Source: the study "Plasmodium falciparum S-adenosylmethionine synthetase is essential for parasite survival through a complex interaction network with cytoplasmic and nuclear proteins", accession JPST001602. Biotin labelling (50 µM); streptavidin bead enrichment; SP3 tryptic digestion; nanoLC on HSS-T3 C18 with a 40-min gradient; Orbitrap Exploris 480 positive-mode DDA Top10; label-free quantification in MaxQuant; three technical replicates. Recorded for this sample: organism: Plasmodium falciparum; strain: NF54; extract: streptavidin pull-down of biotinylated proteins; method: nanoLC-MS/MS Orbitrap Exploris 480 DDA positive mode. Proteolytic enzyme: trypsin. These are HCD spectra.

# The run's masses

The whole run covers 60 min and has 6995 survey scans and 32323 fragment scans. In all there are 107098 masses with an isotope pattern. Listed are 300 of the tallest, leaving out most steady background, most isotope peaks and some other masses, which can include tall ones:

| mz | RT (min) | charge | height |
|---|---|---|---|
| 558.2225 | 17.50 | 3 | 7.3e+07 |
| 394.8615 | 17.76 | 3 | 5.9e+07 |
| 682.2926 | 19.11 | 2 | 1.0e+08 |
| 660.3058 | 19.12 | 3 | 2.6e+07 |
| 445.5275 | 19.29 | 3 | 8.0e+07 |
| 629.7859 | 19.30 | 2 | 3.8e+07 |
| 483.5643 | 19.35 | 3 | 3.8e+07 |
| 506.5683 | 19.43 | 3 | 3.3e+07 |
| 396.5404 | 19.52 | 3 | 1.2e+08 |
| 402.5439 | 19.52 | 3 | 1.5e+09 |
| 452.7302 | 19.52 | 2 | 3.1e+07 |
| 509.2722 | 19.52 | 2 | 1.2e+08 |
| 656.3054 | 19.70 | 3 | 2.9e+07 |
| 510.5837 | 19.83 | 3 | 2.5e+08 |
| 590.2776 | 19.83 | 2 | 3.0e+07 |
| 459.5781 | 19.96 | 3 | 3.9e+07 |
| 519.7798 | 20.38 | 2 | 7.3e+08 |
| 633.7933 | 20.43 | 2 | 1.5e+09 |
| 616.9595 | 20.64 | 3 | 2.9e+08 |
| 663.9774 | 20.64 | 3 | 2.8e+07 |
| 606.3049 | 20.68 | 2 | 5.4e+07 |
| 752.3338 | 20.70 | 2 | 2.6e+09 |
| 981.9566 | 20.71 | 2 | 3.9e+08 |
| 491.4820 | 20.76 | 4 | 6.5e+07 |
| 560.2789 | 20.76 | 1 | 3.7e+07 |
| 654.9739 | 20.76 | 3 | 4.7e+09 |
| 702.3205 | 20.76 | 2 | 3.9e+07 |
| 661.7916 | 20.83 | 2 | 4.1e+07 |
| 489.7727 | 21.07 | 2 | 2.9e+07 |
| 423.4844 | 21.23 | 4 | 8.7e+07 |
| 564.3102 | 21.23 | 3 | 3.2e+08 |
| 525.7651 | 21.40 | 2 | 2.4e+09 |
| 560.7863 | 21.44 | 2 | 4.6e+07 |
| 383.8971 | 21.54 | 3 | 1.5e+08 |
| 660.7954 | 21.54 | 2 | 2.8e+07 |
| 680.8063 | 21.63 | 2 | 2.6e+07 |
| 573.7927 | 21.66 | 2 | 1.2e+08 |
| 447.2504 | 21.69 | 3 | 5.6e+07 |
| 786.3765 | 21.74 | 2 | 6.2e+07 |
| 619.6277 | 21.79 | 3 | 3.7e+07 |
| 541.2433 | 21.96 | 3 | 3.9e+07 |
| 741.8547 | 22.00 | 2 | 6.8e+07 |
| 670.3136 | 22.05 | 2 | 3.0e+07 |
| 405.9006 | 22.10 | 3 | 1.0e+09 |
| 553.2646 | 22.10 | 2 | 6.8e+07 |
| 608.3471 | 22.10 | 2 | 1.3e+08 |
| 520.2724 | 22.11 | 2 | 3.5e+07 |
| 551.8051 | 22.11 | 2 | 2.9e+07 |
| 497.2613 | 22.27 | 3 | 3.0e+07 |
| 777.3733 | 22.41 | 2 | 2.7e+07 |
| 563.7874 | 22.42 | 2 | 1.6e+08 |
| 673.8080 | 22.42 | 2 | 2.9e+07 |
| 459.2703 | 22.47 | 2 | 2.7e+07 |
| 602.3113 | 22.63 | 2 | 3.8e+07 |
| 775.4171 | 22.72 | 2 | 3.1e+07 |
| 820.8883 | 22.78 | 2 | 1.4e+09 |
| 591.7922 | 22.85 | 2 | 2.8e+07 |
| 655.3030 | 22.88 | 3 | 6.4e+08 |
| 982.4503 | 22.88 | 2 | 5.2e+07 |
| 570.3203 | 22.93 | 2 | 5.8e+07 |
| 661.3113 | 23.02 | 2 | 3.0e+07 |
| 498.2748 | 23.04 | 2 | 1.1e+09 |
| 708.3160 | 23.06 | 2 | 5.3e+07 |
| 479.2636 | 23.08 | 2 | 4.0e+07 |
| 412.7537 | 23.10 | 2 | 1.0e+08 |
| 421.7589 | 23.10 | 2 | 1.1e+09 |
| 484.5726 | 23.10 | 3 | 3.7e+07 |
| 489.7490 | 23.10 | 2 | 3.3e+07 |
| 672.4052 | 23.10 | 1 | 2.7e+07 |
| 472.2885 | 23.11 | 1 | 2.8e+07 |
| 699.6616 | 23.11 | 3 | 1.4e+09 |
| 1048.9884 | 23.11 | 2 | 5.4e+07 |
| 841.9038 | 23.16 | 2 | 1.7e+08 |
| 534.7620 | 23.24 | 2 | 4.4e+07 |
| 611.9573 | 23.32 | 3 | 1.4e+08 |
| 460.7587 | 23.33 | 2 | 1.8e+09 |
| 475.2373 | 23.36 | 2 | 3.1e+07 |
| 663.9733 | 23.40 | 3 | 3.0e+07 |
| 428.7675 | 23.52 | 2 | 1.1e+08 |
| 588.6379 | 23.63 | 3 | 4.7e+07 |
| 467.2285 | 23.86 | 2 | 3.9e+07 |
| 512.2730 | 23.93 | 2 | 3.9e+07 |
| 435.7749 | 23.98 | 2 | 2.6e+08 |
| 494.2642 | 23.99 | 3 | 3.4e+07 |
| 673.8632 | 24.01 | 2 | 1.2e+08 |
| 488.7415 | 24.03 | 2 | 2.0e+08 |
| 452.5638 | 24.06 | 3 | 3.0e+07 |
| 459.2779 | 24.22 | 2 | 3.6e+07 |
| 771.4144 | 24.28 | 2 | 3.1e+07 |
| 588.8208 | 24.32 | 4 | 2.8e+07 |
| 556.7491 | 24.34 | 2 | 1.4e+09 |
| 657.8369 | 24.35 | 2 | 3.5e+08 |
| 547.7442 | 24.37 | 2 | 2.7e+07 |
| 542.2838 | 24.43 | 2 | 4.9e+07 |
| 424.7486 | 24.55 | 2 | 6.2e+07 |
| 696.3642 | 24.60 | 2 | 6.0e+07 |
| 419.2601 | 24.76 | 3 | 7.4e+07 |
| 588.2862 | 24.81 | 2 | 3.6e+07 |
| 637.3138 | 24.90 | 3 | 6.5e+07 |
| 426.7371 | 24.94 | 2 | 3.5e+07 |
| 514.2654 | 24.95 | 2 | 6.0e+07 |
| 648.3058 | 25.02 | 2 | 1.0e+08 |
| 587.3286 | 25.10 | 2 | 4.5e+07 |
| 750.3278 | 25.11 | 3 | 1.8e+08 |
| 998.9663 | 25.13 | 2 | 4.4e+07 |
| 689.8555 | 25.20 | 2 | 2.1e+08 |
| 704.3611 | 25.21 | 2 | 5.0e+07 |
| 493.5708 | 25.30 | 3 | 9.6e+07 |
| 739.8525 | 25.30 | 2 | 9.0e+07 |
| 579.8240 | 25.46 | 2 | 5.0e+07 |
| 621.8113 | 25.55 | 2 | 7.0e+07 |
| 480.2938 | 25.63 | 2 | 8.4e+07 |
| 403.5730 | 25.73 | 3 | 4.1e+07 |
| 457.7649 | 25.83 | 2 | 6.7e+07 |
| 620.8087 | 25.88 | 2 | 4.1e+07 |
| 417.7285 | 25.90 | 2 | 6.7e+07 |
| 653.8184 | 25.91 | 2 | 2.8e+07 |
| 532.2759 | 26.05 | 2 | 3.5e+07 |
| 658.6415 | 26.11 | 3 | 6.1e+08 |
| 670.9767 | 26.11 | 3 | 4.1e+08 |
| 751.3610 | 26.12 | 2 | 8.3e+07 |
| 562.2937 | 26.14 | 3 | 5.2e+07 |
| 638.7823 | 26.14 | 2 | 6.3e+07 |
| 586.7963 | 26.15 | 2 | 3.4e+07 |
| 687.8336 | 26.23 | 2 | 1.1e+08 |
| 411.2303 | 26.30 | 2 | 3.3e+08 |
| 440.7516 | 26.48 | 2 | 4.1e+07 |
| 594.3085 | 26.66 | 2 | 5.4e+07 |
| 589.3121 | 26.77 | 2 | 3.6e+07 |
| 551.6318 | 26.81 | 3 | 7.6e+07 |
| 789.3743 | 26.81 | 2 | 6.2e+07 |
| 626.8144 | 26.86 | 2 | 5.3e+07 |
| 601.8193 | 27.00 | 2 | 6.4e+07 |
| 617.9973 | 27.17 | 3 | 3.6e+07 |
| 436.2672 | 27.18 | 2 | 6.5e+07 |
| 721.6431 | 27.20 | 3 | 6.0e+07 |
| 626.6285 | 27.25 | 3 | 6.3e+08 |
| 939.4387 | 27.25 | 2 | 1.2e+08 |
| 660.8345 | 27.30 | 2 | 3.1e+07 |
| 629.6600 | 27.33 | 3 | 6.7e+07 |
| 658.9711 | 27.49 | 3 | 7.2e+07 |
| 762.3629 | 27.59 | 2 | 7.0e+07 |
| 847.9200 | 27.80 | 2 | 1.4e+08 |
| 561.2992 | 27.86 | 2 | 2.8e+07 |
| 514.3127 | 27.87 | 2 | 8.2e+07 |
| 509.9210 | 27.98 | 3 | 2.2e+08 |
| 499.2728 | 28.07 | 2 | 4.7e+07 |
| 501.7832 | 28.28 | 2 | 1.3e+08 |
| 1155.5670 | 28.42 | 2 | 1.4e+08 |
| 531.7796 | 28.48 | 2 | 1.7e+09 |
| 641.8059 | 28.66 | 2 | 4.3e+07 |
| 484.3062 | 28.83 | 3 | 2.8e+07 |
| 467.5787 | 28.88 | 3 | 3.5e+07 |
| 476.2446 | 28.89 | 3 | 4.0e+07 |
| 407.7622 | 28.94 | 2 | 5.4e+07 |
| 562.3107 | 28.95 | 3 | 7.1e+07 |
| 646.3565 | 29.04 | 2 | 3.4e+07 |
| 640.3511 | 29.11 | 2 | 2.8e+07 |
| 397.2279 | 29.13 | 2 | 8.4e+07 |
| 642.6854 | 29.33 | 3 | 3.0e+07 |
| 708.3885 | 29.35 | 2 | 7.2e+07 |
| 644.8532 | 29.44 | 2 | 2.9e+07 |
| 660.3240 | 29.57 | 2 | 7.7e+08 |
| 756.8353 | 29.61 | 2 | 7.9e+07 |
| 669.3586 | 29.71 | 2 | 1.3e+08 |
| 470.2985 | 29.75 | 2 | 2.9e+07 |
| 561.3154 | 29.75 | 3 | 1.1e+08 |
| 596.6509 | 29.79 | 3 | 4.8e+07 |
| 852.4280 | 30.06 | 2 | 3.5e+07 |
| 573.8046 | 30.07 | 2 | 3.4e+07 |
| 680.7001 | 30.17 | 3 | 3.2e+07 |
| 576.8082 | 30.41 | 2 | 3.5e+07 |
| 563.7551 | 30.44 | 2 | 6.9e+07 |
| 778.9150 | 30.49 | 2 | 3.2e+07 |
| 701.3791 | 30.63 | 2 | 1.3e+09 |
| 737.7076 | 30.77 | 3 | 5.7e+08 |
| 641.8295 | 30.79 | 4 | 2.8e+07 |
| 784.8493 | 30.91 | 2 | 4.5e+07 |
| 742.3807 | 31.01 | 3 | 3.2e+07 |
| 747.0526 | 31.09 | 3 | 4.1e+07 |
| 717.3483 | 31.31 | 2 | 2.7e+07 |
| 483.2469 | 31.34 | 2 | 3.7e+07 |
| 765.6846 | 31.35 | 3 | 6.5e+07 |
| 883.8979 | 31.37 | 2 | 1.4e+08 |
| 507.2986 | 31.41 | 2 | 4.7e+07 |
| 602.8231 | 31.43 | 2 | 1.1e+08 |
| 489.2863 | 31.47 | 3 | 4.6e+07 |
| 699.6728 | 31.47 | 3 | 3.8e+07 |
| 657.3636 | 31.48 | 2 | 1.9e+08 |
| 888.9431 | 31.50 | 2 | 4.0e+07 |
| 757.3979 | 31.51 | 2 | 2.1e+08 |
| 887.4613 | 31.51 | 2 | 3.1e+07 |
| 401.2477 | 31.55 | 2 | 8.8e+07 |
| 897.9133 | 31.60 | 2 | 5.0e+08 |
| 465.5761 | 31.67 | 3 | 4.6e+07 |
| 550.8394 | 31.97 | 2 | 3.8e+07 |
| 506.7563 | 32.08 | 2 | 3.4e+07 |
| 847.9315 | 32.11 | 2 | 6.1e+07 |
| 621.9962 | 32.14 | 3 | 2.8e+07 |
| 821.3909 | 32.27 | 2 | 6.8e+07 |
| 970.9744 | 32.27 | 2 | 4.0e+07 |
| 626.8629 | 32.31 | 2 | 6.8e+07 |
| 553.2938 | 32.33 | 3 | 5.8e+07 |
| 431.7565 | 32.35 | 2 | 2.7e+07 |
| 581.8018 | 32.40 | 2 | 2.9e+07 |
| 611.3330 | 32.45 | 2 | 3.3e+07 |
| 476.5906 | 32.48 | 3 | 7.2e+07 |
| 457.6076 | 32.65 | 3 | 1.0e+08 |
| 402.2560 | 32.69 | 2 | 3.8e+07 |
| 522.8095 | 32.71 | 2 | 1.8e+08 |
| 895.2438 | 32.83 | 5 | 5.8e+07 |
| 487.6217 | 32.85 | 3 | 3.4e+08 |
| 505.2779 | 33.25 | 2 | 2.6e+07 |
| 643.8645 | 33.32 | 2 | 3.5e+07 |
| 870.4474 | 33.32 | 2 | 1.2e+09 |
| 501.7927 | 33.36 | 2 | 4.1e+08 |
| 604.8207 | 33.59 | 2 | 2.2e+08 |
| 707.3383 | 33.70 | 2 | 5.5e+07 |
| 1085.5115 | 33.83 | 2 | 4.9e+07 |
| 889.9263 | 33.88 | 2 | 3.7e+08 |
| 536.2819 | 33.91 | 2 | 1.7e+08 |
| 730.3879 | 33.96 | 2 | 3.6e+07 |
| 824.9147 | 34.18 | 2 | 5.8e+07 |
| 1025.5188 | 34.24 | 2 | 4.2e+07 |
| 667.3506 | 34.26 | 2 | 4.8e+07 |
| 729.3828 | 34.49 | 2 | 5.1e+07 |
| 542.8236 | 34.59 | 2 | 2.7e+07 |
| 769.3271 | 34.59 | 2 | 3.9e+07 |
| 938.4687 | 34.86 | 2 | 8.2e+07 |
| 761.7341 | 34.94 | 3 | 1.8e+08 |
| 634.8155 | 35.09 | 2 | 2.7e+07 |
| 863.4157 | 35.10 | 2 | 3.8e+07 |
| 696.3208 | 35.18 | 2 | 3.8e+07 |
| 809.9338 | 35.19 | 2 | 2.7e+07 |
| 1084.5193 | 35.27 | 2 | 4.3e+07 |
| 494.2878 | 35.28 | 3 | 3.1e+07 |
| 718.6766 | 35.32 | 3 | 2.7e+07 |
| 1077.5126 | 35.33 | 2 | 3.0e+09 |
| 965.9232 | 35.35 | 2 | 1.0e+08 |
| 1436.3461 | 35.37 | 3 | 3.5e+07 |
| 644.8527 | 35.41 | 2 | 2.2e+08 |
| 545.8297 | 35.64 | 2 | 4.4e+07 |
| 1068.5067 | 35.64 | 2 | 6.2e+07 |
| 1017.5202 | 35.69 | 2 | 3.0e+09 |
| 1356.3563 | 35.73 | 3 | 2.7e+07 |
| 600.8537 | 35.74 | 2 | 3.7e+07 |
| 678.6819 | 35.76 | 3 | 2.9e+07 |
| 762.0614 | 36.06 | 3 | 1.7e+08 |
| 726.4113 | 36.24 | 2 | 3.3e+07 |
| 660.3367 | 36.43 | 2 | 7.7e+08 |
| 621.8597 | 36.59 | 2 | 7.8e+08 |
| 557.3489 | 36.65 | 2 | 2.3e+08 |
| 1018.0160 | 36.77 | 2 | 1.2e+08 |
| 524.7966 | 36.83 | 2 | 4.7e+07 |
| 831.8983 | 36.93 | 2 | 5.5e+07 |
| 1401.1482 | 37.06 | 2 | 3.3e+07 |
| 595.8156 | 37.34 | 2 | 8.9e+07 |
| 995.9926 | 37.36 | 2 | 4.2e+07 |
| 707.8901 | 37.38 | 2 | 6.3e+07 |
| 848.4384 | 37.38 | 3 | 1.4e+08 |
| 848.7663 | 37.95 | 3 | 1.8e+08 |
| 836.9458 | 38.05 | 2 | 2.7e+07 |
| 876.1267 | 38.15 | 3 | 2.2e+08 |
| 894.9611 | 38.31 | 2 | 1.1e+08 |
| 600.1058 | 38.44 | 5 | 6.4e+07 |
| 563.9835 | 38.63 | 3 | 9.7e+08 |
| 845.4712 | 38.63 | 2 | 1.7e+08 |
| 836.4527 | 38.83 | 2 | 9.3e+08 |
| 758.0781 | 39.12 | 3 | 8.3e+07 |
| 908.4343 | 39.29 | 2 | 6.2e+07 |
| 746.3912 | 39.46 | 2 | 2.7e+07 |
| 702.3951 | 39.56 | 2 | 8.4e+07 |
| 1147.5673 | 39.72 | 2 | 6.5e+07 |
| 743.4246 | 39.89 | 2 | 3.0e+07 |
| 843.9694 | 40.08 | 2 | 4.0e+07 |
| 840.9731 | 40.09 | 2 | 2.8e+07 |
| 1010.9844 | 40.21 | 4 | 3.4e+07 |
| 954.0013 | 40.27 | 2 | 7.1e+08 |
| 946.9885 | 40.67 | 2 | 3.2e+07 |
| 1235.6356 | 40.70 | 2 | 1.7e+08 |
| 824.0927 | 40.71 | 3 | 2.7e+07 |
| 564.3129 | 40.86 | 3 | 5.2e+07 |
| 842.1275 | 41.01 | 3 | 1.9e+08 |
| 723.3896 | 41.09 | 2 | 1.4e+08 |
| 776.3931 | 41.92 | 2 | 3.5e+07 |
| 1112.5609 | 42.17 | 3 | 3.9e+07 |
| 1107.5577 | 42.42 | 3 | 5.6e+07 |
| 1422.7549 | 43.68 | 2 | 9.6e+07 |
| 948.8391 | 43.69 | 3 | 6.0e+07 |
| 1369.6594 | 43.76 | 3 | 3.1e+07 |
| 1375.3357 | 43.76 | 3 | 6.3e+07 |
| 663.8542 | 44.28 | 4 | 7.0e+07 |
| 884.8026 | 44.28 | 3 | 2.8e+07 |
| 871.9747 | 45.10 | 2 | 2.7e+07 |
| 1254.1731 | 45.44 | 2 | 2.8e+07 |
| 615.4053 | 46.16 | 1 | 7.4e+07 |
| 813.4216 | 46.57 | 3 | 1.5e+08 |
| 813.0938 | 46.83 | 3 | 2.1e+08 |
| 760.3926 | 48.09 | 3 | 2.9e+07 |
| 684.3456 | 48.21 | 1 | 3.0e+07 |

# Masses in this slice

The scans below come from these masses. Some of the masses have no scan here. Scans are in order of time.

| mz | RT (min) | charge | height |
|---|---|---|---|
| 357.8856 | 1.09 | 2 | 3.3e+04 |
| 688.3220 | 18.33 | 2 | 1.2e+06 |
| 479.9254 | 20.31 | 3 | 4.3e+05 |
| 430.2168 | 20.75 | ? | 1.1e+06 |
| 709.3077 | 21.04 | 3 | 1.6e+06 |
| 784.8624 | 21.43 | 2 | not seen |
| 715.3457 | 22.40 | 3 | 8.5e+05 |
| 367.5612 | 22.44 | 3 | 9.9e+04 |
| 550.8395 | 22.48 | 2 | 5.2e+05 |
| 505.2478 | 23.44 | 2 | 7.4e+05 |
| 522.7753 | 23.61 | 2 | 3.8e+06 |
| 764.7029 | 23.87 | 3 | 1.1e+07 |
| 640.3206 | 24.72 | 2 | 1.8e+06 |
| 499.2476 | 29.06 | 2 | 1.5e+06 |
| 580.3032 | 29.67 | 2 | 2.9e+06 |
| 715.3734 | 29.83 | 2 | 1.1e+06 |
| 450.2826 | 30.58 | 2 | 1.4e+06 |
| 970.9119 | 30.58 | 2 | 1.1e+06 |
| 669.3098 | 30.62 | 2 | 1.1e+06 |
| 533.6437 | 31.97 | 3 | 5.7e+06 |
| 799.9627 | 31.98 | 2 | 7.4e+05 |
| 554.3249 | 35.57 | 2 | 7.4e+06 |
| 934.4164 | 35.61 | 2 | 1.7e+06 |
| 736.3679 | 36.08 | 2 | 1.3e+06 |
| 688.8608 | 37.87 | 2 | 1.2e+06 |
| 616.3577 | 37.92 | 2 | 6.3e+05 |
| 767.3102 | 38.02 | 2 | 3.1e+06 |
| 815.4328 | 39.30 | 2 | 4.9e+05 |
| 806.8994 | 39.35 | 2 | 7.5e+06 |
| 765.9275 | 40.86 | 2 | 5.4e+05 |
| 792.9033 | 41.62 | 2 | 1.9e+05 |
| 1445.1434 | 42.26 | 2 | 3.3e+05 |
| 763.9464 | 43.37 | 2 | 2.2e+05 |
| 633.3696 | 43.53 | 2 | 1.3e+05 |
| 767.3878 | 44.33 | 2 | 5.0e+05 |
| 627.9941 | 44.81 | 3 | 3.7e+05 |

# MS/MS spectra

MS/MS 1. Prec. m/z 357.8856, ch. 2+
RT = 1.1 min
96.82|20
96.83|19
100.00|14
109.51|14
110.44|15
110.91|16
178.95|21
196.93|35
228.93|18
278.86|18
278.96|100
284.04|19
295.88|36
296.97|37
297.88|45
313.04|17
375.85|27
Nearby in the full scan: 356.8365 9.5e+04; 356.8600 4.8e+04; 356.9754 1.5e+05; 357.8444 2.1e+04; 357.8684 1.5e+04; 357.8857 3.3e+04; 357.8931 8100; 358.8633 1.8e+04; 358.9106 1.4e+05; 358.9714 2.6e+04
Ions assigned: no ion series assigned
Plausible peptides: unknown

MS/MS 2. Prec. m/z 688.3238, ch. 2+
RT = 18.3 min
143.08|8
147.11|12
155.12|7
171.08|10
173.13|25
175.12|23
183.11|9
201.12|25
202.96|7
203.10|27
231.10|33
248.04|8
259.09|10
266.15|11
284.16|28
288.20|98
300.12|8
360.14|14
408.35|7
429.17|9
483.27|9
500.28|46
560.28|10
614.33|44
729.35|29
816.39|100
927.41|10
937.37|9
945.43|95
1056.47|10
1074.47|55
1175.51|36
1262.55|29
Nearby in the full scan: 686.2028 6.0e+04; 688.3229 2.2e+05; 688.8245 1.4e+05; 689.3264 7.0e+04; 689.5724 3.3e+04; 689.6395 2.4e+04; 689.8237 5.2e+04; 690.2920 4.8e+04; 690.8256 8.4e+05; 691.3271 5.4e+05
Ions assigned:
y1 175.12
y2 288.20
y4 500.28
y5 614.33
y6 729.35
y7 816.39
y8 945.43
y9 1074.47
y10 1175.51
y11 1262.55
b2 201.12
y8-H2O 927.41
y9-H2O 1056.47
b2-H2O 183.11
b3-H2O 284.16
a2 173.13
int TE-CO 203.10
int TE 231.10
int EE 259.09
int TEE 360.14
Plausible peptides:
  LSTEESDNPDLR (0.99)

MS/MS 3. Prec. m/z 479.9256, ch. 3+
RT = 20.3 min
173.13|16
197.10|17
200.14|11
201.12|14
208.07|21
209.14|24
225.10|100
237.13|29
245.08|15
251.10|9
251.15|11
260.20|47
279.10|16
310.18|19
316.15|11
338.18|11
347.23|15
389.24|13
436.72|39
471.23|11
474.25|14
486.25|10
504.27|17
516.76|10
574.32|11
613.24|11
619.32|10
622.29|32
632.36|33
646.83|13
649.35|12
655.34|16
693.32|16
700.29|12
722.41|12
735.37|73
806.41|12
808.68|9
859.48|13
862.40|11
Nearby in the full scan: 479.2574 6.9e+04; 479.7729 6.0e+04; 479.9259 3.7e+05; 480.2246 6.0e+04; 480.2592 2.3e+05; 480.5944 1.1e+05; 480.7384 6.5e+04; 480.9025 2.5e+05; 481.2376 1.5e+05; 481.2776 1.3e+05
Ions assigned:
y2 260.20
y3 389.24
y4 504.27
y5 632.36
y7 859.48
y11++ 655.34
b6 693.32
b7 806.41
y4-H2O 486.25
y11-NH3++ 646.83
b9-NH3++ 516.76
parent-NH3+++ 474.25
Plausible peptides:
  KYDATNLKDELK (0.99)

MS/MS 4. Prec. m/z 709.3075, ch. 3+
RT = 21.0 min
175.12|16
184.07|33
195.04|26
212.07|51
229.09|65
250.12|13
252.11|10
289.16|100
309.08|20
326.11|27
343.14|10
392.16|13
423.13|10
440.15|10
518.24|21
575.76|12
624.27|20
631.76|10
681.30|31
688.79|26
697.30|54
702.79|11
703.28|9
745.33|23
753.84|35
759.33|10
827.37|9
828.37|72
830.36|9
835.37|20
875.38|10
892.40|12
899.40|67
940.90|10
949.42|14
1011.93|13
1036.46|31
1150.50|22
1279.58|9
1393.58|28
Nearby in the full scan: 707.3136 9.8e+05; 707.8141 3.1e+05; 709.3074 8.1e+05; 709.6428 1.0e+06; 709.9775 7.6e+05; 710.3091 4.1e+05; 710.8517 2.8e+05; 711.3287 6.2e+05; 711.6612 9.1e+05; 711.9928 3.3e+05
Ions assigned:
y1 175.12
y2 289.16
y4 518.24
y5 681.30
y6 828.37
y7 899.40
y8 1036.46
y9 1150.50
y9++ 575.76
y11 1393.58
y11++ 697.30
y12++ 753.84
y13++ 835.37
y14++ 892.40
y15++ 949.42
b2 229.09
b3 343.14
y10-NH3++ 631.76
y11-NH3++ 688.79
y12-NH3++ 745.33
y15-NH3++ 940.90
b2-NH3 212.07
b3-NH3 326.11
b4-NH3 440.15
int NH 252.11
int NNY 392.16
Plausible peptides:
  NNNNYINENHAFYNDNR (0.99)

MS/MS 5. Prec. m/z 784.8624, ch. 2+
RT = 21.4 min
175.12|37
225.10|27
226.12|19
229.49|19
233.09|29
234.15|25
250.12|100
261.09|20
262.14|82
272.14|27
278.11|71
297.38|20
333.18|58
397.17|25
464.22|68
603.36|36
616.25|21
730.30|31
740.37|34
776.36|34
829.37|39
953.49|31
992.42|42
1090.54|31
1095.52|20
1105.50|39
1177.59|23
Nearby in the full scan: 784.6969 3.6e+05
Ions assigned:
y2 262.14
y3 333.18
y4 464.22
y6 740.37
y8 953.49
y9 1090.54
y10 1177.59
b2 278.11
b5 616.25
b6 730.30
b7 829.37
b8 992.42
b9 1105.50
b2-NH3 261.09
a2 250.12
parent-NH3++ 776.36
int SH 225.10
Plausible peptides:
  NYNSHNVYIMADK (0.99)

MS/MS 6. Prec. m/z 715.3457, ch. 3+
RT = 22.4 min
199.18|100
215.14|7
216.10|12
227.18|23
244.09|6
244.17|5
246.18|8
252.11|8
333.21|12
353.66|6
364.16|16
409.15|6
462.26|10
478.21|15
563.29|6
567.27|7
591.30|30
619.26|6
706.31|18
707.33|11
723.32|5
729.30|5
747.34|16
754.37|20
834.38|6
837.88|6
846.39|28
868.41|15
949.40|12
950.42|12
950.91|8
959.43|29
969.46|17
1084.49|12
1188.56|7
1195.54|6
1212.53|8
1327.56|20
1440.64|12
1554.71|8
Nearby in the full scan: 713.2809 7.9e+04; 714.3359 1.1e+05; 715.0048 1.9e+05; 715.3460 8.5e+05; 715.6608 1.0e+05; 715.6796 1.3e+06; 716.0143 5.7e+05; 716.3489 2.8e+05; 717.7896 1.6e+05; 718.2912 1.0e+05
Ions assigned:
y2 246.18
y3 333.21
y4 462.26
y5 591.30
y6 754.37
y7 868.41
y8 969.46
y9 1084.49
y10 1212.53
y11 1327.56
y12 1440.64
y13 1554.71
y14++ 846.39
y16++ 959.43
b2 227.18
y14-NH3++ 837.88
y16-H2O++ 950.42
y16-NH3++ 950.91
a2 199.18
int TN 216.10
int DQ 244.09
int HN 252.11
int PEH 364.16
int PEHN 478.21
Plausible peptides:
  ILPEHNIDQDTNYEESVK (0.99)

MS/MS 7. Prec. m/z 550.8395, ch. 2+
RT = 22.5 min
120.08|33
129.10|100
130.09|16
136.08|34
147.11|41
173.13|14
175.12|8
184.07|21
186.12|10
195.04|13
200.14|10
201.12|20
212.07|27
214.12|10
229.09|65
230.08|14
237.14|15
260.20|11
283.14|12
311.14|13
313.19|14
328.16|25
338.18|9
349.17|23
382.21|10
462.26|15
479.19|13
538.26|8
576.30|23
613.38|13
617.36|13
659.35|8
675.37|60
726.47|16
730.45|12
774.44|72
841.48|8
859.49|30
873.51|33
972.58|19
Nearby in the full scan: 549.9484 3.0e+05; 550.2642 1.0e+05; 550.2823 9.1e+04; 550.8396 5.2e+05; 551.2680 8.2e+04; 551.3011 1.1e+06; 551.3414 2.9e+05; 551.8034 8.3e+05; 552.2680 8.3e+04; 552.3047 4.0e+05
Ions assigned:
y1 147.11
y2 260.20
y6 617.36
y7 730.45
y8 859.49
y9 972.58
b8 841.48
y1-H2O 129.10
y1-NH3 130.09
Plausible peptides:
  KLELATGQLK (0.99)
Probable second peptide in the scan: NNVVVNLSDK, 2+, precursor 551.30. Ions: b2 229.09, b3 328.16, y3 349.17, y4 462.26, y5 576.30, y6 675.37, y7 774.44

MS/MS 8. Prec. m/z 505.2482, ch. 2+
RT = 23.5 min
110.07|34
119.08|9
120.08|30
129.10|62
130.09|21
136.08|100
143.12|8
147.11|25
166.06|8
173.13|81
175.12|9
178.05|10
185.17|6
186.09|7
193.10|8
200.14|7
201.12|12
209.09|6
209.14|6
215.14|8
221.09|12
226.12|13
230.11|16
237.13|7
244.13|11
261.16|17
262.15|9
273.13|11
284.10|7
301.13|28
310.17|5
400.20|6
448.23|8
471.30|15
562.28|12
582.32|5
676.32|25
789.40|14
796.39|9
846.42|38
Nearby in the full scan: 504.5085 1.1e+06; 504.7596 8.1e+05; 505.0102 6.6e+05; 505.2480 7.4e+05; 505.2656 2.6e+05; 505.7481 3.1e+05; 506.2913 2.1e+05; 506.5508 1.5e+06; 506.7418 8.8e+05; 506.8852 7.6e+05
Ions assigned:
y1 175.12
y2 262.15
y3 448.23
y4 562.28
y5 676.32
y6 789.40
y7 846.42
b2 221.09
a2 193.10
Imm-Y 136.08
Plausible peptides:
  YGLNNWSR (0.99)

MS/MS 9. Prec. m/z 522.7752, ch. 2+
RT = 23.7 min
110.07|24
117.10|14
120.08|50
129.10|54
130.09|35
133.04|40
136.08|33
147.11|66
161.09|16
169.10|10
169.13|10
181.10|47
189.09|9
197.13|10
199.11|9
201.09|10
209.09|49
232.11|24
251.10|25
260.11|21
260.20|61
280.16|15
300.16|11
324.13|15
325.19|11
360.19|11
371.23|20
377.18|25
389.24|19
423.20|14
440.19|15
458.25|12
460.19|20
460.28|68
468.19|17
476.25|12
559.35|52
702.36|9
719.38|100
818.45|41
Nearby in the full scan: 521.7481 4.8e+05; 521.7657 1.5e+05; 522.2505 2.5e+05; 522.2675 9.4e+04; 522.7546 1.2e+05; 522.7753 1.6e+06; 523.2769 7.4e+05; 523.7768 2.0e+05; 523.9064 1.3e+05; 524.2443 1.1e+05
Ions assigned:
y1 147.11
y2 260.20
y3 389.24
y4 460.28
y5 559.35
y6 719.38
y6++ 360.19
y7 818.45
y8++ 458.25
y1-H2O 129.10
y1-NH3 130.09
y3-H2O 371.23
b2-H2O 209.09
b4-H2O 468.19
a2 199.11
int PV-CO 169.13
int PV 197.13
int AE 201.09
int VC(cam)-CO 232.11
int VC(cam) 260.11
int VAE 300.16
int C(cam)VAE 460.19
Imm-C(cam) 133.04
Plausible peptides:
  EPVC(cam)VAELK (0.99)

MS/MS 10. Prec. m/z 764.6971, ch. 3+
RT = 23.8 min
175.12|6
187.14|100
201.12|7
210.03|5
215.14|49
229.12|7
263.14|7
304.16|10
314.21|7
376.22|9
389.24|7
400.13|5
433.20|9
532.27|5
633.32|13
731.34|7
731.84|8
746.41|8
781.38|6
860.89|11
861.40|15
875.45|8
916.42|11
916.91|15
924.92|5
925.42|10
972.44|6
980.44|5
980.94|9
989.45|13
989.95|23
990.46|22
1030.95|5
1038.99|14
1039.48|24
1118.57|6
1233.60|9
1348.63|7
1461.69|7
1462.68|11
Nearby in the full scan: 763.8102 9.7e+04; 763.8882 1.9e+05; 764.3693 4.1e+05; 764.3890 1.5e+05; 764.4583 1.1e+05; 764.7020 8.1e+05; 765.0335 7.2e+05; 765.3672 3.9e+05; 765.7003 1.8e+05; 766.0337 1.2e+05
Ions assigned:
y1 175.12
y2 304.16
y3 433.20
y4 532.27
y5 633.32
y6 746.41
y7 875.45
y8 990.46
y9 1118.57
y10 1233.60
y11 1348.63
y12 1462.68
y12++ 731.84
y13++ 781.38
y14++ 861.40
y15++ 925.42
y16++ 989.95
y17++ 1039.48
b2 215.14
b3 314.21
b6 731.34
y8-H2O 972.44
y15-H2O++ 916.42
y15-NH3++ 916.91
y16-H2O++ 980.94
y17-NH3++ 1030.95
a2 187.14
int TV 201.12
int VE 229.12
Plausible peptides:
  TLVEQC(cam)VNN(deam)DKDELTVEER (0.90)
  TLVEQC(cam)VN(deam)NDKDELTVEER (0.10)
The peaks do not settle the modification site.

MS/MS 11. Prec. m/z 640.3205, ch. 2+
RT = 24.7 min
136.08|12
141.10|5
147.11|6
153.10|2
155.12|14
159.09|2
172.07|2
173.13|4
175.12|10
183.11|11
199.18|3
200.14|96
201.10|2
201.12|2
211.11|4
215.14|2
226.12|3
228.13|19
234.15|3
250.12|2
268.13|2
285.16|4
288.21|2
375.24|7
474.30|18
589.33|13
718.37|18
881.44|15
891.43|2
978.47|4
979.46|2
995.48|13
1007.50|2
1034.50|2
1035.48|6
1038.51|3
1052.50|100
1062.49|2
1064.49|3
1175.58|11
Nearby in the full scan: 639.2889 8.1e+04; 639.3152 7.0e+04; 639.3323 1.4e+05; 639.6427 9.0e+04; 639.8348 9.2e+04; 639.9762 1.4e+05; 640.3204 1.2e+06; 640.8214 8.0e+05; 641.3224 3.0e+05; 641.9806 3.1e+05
Ions assigned:
y1 175.12
y2 288.21
y3 375.24
y4 474.30
y5 589.33
y6 718.37
y7 881.44
y8 995.48
y9 1052.50
b2 228.13
b3 285.16
y9-NH3 1035.48
b2-NH3 211.11
b3-NH3 268.13
a2 200.14
int GN 172.07
int SI-CO 173.13
int SI-H2O 183.11
int SI 201.12
Imm-Y 136.08
Plausible peptides:
  NIGNYEDVSIR (0.99)

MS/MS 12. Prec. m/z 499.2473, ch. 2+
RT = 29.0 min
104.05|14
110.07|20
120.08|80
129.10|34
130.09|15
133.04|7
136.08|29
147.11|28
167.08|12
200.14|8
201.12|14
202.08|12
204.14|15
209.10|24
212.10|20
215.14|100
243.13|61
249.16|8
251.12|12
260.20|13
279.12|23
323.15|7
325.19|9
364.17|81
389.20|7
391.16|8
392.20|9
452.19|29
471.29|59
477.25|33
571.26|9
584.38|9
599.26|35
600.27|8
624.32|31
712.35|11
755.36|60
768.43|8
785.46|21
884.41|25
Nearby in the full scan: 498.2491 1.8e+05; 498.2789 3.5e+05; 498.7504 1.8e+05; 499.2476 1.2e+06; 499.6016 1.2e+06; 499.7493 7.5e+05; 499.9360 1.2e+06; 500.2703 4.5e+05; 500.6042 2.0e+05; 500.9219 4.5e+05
Ions assigned:
y1 147.11
y2 204.14
y3 364.17
y4 477.25
y5 624.32
y6 755.36
y7 884.41
b2 243.13
y1-H2O 129.10
y1-NH3 130.09
a2 215.14
int MF-CO 251.12
int MF 279.12
Imm-M 104.05
Imm-F 120.08
Imm-C(cam) 133.04
Plausible peptides:
  LEMFIC(cam)GK (0.99)
Probable second peptide in the scan: AHNEFISNLPNIK, 3+, precursor 499.60. Ions: b2 209.10, y2 260.20, b3 323.15, b4 452.19, y4 471.29, y5 584.38, b5 599.26, b6 712.35, y7 785.46

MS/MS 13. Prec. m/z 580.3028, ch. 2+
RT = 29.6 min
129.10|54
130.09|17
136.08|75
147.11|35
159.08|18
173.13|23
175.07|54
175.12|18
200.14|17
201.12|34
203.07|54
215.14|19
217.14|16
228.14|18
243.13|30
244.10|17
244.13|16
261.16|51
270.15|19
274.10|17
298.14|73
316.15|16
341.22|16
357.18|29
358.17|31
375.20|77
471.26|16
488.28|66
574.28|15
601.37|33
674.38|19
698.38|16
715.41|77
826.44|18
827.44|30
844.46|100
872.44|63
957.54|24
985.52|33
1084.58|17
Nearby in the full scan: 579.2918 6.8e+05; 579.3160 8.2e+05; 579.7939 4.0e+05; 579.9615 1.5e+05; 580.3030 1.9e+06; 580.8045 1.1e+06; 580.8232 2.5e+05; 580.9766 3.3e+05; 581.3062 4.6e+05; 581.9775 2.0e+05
Ions assigned:
y1 147.11
y2 261.16
y3 375.20
y4 488.28
y5 601.37
y6 715.41
y7 844.46
y8 957.54
b2 203.07
b3 316.15
y1-H2O 129.10
y1-NH3 130.09
y2-NH3 244.13
y3-NH3 358.17
y4-NH3 471.26
y6-NH3 698.38
y7-H2O 826.44
b3-H2O 298.14
a2 175.07
int SL-CO 173.13
int NL-CO 200.14
int SL 201.12
int LE-CO 215.14
int NL 228.14
int LE 243.13
int NLL 341.22
int LEN 357.18
Plausible peptides:
  DSLENLLNNK (0.99)

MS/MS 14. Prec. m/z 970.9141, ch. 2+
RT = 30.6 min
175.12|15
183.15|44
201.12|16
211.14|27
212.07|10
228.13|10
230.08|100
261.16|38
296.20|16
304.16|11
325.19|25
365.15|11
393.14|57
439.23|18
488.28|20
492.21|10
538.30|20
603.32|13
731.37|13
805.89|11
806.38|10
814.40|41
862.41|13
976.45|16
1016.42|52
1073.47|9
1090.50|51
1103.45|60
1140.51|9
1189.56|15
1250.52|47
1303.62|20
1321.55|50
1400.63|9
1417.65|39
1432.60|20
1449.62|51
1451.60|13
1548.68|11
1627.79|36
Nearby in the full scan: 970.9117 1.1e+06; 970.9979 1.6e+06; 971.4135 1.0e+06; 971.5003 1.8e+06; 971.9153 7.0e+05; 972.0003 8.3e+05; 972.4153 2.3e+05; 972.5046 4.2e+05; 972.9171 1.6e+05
Ions assigned:
y1 175.12
y2 304.16
y7 1016.42
y8 1103.45
y9 1250.52
y10 1321.55
y11 1449.62
y12 1548.68
b2 230.08
b3 393.14
b4 492.21
y11-NH3 1432.60
b2-H2O 212.07
a3 365.15
int VQ 228.13
Plausible peptides:
  DNYVQAFSPC(cam)YYEER (0.99)
Probable second peptide in the scan: LSIPINNVNNMQDNINK, 2+, precursor 971.00. Ions: b2 201.12, y2 261.16, y4 488.28, y6 731.37, y7 862.41, y8 976.45, y9 1090.50, y10 1189.56, y11 1303.62, y12 1417.65, y14 1627.79

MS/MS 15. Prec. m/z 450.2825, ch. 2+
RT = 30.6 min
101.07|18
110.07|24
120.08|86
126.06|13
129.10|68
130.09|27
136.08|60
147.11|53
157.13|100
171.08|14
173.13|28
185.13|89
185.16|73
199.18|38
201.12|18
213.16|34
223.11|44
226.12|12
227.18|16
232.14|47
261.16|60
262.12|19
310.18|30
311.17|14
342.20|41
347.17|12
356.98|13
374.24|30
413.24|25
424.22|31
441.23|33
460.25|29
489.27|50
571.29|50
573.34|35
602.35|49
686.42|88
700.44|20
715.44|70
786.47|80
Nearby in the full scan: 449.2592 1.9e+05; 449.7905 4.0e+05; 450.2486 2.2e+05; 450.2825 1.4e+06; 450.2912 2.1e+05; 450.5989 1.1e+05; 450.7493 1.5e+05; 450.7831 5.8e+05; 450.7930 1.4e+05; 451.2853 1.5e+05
Ions assigned:
y1 147.11
y2 261.16
y3 374.24
y4 489.27
y5 602.35
y6 715.44
y7 786.47
b2 185.13
y1-H2O 129.10
y1-NH3 130.09
a2 157.13
int LLD 342.20
int ALLD 413.24
Plausible peptides:
  IALLDINK (0.99)

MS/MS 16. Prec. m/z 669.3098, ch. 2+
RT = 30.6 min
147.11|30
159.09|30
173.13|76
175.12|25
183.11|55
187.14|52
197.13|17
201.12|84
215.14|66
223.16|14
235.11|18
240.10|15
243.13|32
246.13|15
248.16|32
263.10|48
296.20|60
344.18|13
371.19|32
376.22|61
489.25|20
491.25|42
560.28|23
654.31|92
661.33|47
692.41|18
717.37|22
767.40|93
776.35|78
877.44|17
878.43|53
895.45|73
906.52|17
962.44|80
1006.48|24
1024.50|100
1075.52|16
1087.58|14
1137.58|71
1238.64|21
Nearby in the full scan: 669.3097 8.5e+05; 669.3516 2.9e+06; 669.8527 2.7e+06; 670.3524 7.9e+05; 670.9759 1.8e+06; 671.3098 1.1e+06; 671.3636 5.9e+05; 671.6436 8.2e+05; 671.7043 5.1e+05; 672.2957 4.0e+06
Ions assigned:
y1 175.12
y4 489.25
y5 560.28
y6 661.33
y7 776.35
y8 962.44
y9 1075.52
b2 263.10
a2 235.11
Imm-W 159.09
Plausible peptides:
  FDIWDTAGQER (0.99)

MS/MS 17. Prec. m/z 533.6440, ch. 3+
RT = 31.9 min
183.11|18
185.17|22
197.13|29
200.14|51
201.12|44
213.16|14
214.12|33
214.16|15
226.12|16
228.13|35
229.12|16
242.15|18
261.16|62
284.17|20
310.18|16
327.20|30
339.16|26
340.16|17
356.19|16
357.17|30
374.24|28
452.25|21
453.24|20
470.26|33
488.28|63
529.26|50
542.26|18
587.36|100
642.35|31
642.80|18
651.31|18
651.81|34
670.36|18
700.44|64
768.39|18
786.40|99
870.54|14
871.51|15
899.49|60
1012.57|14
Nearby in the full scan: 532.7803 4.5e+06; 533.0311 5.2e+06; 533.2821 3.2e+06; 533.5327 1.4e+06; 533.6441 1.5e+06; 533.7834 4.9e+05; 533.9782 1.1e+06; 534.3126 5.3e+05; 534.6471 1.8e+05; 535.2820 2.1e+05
Ions assigned:
y2 261.16
y3 374.24
y4 488.28
y5 587.36
y6 700.44
y8 870.54
b5 529.26
b6 642.35
b8 786.40
b9 899.49
b10 1012.57
b7-H2O++ 356.19
b8-H2O 768.39
int IS-H2O 183.11
int LV-CO 185.17
int NI-CO 200.14
int IS 201.12
int LV 213.16
int VN 214.12
int NI 228.13
int VE 229.12
int LVN 327.20
Plausible peptides:
  KVEGDISGLLVNINK (0.99)
Probable second peptide in the scan: QIDILNIQEDYIKEEHK, 4+, precursor 532.78. Ions: b2 242.15, b3 357.17, b4 470.26, y4 542.26, y5 670.36

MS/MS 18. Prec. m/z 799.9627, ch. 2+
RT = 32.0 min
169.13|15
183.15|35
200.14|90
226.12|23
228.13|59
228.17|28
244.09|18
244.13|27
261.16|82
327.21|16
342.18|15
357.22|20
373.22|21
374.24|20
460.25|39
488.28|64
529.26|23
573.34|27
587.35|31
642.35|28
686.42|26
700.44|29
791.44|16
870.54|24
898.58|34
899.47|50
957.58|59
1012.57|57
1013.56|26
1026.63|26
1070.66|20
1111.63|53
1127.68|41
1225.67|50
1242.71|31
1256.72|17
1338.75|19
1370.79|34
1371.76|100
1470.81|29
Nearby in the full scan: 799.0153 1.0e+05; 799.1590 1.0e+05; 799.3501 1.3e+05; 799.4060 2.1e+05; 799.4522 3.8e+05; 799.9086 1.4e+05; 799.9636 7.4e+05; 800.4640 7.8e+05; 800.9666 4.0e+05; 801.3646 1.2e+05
The same neutral mass as scan 17, at another charge and at about the same time. Recurring here: that scan's b6, b10, y2, y3, y4, y5, y6 and y8.
Ions assigned:
y2 261.16
y3 374.24
y4 488.28
y5 587.35
y6 700.44
y8 870.54
y9 957.58
y10 1070.66
y12 1242.71
y13 1371.76
y14 1470.81
b2 228.17
b3 357.22
b5 529.26
b6 642.35
b10 1012.57
b11 1111.63
b12 1225.67
b13 1338.75
y2-NH3 244.13
parent-NH3++ 791.44
int LVN 327.21
Plausible peptides:
  KVEGDISGLLVNINK (0.99)
Probable second peptide in the scan: NLNETQVIILSPTR, 2+, precursor 799.45. Ions: b2 228.13, b3 342.18, y3 373.22, y4 460.25, y5 573.34, y6 686.42, y9 1026.63, y10 1127.68, y11 1256.72

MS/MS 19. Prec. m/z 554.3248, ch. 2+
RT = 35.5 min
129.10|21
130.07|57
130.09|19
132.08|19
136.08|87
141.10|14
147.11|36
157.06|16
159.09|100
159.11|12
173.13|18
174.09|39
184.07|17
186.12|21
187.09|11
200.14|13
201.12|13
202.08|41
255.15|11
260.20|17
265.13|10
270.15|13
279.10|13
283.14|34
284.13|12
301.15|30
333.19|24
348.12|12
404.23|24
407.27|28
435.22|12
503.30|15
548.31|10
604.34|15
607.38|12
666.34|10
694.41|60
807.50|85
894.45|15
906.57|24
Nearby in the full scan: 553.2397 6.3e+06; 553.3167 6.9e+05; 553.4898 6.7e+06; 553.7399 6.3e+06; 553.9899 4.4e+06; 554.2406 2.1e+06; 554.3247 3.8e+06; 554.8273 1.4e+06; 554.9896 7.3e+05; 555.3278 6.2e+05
Ions assigned:
y1 147.11
y2 260.20
y3 407.27
y5 607.38
y6 694.41
y7 807.50
y8 906.57
b2 202.08
b3 301.15
y1-H2O 129.10
y1-NH3 130.09
b2-H2O 184.07
b3-H2O 283.14
b3-NH3 284.13
a2 174.09
int IS-CO 173.13
int IS 201.12
int SSIF 435.22
Plausible peptides:
  NSVISSIFLK (0.99)

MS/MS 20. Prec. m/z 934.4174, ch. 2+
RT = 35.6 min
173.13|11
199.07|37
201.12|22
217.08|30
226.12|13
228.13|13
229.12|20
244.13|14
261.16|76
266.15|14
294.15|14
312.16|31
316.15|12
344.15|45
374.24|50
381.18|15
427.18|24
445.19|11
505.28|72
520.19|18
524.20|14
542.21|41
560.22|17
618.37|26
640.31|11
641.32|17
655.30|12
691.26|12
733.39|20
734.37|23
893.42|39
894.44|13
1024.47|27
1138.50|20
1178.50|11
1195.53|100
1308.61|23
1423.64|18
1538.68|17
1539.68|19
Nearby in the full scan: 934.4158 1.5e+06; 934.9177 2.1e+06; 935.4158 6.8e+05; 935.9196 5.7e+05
Ions assigned:
y2 261.16
y3 374.24
y4 505.28
y5 618.37
y6 733.39
y7 893.42
y8 1024.47
y9 1138.50
y10 1195.53
y11 1308.61
y12 1423.64
y13 1538.68
b2 217.08
b4 445.19
b5 560.22
y2-NH3 244.13
y10-NH3 1178.50
b2-H2O 199.07
b3-H2O 312.16
b4-H2O 427.18
b5-H2O 542.21
b6-H2O 655.30
int SL-CO 173.13
int SL 201.12
int LN 228.13
int LD 229.12
int SLD 316.15
int LDD 344.15
y13 isotope 1539.68
Plausible peptides:
  ESLDDLGNMC(cam)DIMLNK (0.99)

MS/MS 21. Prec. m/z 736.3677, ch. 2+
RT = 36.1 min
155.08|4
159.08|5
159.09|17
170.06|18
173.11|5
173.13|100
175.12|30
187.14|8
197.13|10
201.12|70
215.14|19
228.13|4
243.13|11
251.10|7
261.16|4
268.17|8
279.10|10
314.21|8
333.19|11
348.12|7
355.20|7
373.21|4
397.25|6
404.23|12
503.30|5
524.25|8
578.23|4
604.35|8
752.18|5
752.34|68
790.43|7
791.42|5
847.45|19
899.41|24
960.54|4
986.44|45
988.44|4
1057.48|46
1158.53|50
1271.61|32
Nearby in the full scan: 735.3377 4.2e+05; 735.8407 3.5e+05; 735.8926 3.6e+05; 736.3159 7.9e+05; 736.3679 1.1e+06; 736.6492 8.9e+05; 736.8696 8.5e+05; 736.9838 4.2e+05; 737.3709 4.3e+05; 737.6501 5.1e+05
Ions assigned:
y1 175.12
y4 524.25
y6 752.34
y7 899.41
y8 986.44
y9 1057.48
y10 1158.53
y11 1271.61
b2 201.12
b3 314.21
b4-H2O 397.25
a2 173.13
int AS 159.08
int LT-CO 187.14
int LT-H2O 197.13
int LT 215.14
int LTAS 373.21
int PMSFD 578.23
Plausible peptides:
  TVLTASFPMSFDR (0.99)

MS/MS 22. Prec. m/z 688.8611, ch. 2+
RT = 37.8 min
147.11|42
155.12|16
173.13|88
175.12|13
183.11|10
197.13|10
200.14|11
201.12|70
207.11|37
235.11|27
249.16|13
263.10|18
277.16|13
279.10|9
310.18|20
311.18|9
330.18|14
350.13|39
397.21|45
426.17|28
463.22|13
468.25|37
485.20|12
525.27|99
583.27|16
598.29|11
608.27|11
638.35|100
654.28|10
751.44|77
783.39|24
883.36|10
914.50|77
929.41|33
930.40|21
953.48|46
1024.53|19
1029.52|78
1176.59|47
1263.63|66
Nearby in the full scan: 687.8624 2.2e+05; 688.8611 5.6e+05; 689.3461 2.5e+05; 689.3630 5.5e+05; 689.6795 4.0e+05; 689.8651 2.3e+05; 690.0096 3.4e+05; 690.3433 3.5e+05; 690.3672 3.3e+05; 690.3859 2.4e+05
Ions assigned:
y1 147.11
y2 310.18
y3 397.21
y4 468.25
y5 525.27
y6 638.35
y7 751.44
y8 914.50
y9 1029.52
y10 1176.59
y11 1263.63
b2 201.12
b4 463.22
b2-H2O 183.11
b3-H2O 330.18
b5-H2O 608.27
a2 173.13
int SF-CO 207.11
int SF 235.11
int YL-CO 249.16
int YL 277.16
int DY 279.10
int SFD 350.13
int FDY 426.17
Plausible peptides:
  LSFDYLLGASYK (0.99)
Probable second peptide in the scan: FDHTNSLNIAGLSLDFSSK, 3+, precursor 689.35. Ions: b2 263.10, y5 583.27, y7 783.39, b8 929.41, y10 1024.53

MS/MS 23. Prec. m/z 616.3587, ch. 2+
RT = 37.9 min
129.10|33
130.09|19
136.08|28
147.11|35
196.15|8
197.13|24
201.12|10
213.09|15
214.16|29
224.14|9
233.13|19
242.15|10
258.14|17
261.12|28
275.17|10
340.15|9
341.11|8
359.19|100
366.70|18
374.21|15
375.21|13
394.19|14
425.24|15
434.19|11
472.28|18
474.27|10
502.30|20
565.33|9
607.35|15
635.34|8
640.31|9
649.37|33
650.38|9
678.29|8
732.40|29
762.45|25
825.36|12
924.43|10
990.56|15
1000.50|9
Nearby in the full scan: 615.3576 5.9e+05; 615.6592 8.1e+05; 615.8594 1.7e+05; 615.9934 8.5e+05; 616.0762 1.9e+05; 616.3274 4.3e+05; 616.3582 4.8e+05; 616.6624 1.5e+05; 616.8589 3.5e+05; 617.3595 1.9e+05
Ions assigned:
y1 147.11
y2 275.17
y4 502.30
y5 649.37
y6 762.45
y8 990.56
b2 242.15
y1-H2O 129.10
y1-NH3 130.09
y2-NH3 258.14
b2-H2O 224.14
b3-NH3 340.15
b5-H2O 565.33
a2 214.16
parent-H2O++ 607.35
Plausible peptides:
  QLDLLFNLQK (0.99)

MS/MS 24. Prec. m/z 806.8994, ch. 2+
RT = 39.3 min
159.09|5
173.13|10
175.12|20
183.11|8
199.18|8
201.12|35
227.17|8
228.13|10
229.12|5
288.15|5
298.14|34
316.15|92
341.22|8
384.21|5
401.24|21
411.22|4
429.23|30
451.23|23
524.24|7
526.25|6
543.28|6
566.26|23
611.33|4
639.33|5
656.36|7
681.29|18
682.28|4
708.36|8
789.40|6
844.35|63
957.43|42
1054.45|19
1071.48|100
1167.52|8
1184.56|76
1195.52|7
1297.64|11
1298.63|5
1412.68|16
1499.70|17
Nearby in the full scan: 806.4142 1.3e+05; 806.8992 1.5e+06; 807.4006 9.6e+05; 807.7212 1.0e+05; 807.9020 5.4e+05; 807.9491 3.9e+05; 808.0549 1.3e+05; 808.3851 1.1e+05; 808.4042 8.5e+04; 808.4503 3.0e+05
Ions assigned:
y1 175.12
y3 451.23
y4 566.26
y5 681.29
y6 844.35
y7 957.43
y8 1071.48
y9 1184.56
y10 1297.64
y11 1412.68
y12 1499.70
b2 201.12
b3 316.15
b4 429.23
b6 656.36
y8-NH3 1054.45
b2-H2O 183.11
b3-H2O 298.14
b4-H2O 411.22
b6-NH3 639.33
a2 173.13
a3 288.15
a4 401.24
int IL-CO 199.18
int IL 227.17
int LN 228.13
int DI 229.12
int ILN 341.22
Plausible peptides:
  ISDILNLYDDFER (0.99)

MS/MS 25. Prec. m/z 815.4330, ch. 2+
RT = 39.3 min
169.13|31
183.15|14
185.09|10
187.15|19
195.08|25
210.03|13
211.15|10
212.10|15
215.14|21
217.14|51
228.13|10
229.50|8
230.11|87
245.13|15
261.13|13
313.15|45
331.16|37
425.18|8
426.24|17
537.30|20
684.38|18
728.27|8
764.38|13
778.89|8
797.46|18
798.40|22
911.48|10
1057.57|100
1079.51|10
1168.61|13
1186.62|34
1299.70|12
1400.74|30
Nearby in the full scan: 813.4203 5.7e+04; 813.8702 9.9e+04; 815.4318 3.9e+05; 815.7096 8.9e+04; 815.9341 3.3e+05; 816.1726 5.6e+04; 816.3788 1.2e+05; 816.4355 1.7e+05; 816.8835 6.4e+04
Ions assigned:
y4 537.30
y5 684.38
y6 797.46
y8 1057.57
y9 1186.62
y10 1299.70
y11 1400.74
b2 230.11
b3 331.16
y9-H2O 1168.61
b2-H2O 212.10
b3-H2O 313.15
b4-H2O 426.24
int TI-CO 187.15
int TI 215.14
int PY 261.13
int FNY 425.18
Plausible peptides:
  TQTIEPYLFNYLK (0.99)

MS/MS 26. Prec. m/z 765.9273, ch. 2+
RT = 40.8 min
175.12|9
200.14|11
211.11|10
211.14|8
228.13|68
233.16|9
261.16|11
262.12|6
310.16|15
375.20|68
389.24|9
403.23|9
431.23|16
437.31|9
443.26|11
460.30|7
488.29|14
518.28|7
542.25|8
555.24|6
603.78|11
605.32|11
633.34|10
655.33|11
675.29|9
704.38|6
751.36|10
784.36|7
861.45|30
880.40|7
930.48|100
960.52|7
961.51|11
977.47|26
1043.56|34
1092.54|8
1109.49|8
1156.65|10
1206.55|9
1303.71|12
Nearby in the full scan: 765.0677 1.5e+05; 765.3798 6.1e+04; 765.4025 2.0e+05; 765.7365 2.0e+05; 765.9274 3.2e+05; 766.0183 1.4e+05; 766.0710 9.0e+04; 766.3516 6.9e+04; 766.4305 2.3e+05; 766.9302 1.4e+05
Ions assigned:
y3 389.24
y4 518.28
y5 605.32
y6 704.38
y8 930.48
y9 1043.56
y10 1156.65
y11 1303.71
b2 228.13
b3 375.20
b4 488.29
b2-NH3 211.11
a2 200.14
a4 460.30
int LP 211.14
int FI-CO 233.16
int FI 261.16
int NF 262.12
int PEVSE 542.25
int PEVSEL 655.33
Plausible peptides:
  LNFILPEVSELEK (0.99)

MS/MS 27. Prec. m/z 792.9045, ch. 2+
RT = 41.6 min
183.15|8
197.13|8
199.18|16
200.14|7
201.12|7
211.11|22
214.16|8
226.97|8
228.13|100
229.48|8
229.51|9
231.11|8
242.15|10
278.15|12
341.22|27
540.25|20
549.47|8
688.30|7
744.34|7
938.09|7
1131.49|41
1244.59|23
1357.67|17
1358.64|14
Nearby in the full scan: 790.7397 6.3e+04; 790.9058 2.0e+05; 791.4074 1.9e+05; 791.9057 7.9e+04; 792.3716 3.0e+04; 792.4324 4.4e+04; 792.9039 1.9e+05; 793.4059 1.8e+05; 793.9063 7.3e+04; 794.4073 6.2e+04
Ions assigned:
y2 278.15
y4 540.25
y9 1131.49
y10 1244.59
y11 1357.67
b2 228.13
b3 341.22
b2-NH3 211.11
a2 200.14
int QL-CO 214.16
int QL 242.15
Plausible peptides:
  VQLLGC(cam)NFIFDMK (0.90)

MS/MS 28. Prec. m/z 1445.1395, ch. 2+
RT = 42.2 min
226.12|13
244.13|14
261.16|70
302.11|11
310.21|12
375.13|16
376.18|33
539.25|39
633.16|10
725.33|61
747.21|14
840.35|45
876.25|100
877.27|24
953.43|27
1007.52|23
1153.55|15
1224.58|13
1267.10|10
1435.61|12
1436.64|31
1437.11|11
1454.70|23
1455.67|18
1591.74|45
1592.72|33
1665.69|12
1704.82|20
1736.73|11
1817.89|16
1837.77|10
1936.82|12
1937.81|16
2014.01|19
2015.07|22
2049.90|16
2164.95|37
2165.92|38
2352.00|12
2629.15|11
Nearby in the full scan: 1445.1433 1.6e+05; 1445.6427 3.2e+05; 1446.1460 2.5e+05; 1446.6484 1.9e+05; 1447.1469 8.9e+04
Ions assigned:
y2 261.16
y3 376.18
y4 539.25
y5 725.33
y6 840.35
y7 953.43
y9 1153.55
y10 1224.58
y12 1454.70
y13 1591.74
y14 1704.82
y15 1817.89
y17 2014.01
y17++ 1007.52
b3 375.13
b6 747.21
b7 876.25
b12 1435.61
b14 1665.69
b15 1736.73
b16 1837.77
b17 1936.82
b18 2049.90
b19 2164.95
b22 2629.15
y2-NH3 244.13
parent-NH3++ 1436.64
int DW 302.11
int PVL 310.21
b17 isotope 1937.81
Plausible peptides:
  C(cam)VDC(cam)DN(-nh3)EPVLLHTEATVIDWYDNK (0.70)
  something unlisted (0.30)

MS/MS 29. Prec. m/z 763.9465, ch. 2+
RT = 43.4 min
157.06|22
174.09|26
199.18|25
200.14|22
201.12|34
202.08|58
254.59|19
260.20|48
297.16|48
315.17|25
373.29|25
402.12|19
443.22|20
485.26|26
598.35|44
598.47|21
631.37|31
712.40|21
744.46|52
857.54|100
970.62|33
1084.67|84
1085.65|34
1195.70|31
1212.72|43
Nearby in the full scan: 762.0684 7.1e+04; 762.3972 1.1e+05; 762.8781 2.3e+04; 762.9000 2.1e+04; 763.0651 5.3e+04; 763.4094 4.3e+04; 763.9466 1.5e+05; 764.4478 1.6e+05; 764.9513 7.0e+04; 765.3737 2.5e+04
Ions assigned:
y2 260.20
y3 373.29
y5 631.37
y6 744.46
y7 857.54
y8 970.62
y9 1084.67
y10 1212.72
b2 202.08
b3 315.17
b4 443.22
y10-NH3 1195.70
y10-NH3++ 598.35
b3-H2O 297.16
a2 174.09
int SL 201.12
int LIEE 485.26
Plausible peptides:
  NSLQNILIEEIIK (0.99)

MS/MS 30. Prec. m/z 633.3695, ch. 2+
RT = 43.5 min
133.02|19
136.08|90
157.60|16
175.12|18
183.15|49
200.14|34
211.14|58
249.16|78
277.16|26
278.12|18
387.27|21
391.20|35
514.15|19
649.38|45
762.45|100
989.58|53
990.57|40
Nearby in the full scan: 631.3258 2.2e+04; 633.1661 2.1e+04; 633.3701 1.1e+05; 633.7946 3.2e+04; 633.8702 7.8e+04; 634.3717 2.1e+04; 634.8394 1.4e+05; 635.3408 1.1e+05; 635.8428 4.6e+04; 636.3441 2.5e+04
Ions assigned:
y1 175.12
y3 387.27
y5 649.38
y6 762.45
y8 989.58
b2 277.16
b3 391.20
a2 249.16
int YN 278.12
Imm-Y 136.08
Plausible peptides:
  LYNIIFDVIR (0.99)

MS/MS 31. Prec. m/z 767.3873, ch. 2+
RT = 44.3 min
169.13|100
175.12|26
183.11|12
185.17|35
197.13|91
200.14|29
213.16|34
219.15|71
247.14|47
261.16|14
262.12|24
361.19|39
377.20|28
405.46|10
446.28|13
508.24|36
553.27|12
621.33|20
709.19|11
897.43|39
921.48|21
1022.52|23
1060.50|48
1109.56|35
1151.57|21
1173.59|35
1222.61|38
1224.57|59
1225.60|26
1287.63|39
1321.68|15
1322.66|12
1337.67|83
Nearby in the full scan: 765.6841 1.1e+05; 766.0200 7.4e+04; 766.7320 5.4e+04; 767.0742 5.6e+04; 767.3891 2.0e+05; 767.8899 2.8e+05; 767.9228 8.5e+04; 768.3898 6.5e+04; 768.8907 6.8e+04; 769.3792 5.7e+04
Ions assigned:
y3 377.20
y4 508.24
y5 621.33
y7 897.43
y8 1060.50
y9 1173.59
y10 1287.63
b2 247.14
b3 361.19
a2 219.15
Plausible peptides:
  VFNLYEFIMTEK (0.99)

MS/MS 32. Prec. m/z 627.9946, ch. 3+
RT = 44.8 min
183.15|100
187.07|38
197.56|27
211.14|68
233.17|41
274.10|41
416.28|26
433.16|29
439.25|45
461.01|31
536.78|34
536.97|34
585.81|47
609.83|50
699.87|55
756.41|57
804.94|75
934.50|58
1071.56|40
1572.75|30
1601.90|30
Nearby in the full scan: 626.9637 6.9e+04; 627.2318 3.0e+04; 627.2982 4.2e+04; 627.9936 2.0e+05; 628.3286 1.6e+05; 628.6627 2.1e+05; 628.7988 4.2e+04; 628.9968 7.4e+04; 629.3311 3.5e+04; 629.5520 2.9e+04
Ions assigned:
y8 934.50
y9 1071.56
y10++ 585.81
y12++ 699.87
y13++ 756.41
y14++ 804.94
b3 274.10
int PLID 439.25
Plausible peptides:
  SGEPLIDVHDLISDMIK (0.90)

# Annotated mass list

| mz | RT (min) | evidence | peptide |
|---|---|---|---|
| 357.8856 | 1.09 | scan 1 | unknown |
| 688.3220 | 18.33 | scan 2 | LSTEESDNPDLR |
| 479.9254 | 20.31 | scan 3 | KYDATNLKDELK |
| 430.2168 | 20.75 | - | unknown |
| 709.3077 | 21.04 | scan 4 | NNNNYINENHAFYNDNR |
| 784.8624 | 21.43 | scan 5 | NYNSHNVYIMADK |
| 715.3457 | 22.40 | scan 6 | ILPEHNIDQDTNYEESVK |
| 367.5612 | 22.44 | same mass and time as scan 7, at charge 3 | KLELATGQLK |
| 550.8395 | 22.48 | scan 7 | KLELATGQLK |
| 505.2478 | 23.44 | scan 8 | YGLNNWSR |
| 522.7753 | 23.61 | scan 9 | EPVC(cam)VAELK |
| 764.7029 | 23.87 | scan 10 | TLVEQC(cam)VNN(deam)DKDELTVEER (site uncertain) |
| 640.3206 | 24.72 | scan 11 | NIGNYEDVSIR |
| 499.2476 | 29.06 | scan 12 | LEMFIC(cam)GK |
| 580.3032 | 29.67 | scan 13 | DSLENLLNNK |
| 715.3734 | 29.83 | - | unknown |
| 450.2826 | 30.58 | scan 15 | IALLDINK |
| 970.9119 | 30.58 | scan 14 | DNYVQAFSPC(cam)YYEER |
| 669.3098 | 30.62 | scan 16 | FDIWDTAGQER |
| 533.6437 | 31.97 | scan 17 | KVEGDISGLLVNINK |
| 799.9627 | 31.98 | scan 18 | KVEGDISGLLVNINK |
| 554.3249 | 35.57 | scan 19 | NSVISSIFLK |
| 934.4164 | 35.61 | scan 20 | ESLDDLGNMC(cam)DIMLNK |
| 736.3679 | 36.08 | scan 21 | TVLTASFPMSFDR |
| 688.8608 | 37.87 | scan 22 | LSFDYLLGASYK |
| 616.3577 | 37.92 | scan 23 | QLDLLFNLQK |
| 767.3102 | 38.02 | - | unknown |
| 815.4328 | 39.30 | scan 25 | TQTIEPYLFNYLK |
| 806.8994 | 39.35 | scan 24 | ISDILNLYDDFER |
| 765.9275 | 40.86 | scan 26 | LNFILPEVSELEK |
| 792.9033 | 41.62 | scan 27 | VQLLGC(cam)NFIFDMK |
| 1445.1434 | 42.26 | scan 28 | C(cam)VDC(cam)DN(-nh3)EPVLLHTEATVIDWYDNK (uncertain) |
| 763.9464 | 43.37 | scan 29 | NSLQNILIEEIIK |
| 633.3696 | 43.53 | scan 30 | LYNIIFDVIR |
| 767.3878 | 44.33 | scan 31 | VFNLYEFIMTEK |
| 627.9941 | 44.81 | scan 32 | SGEPLIDVHDLISDMIK |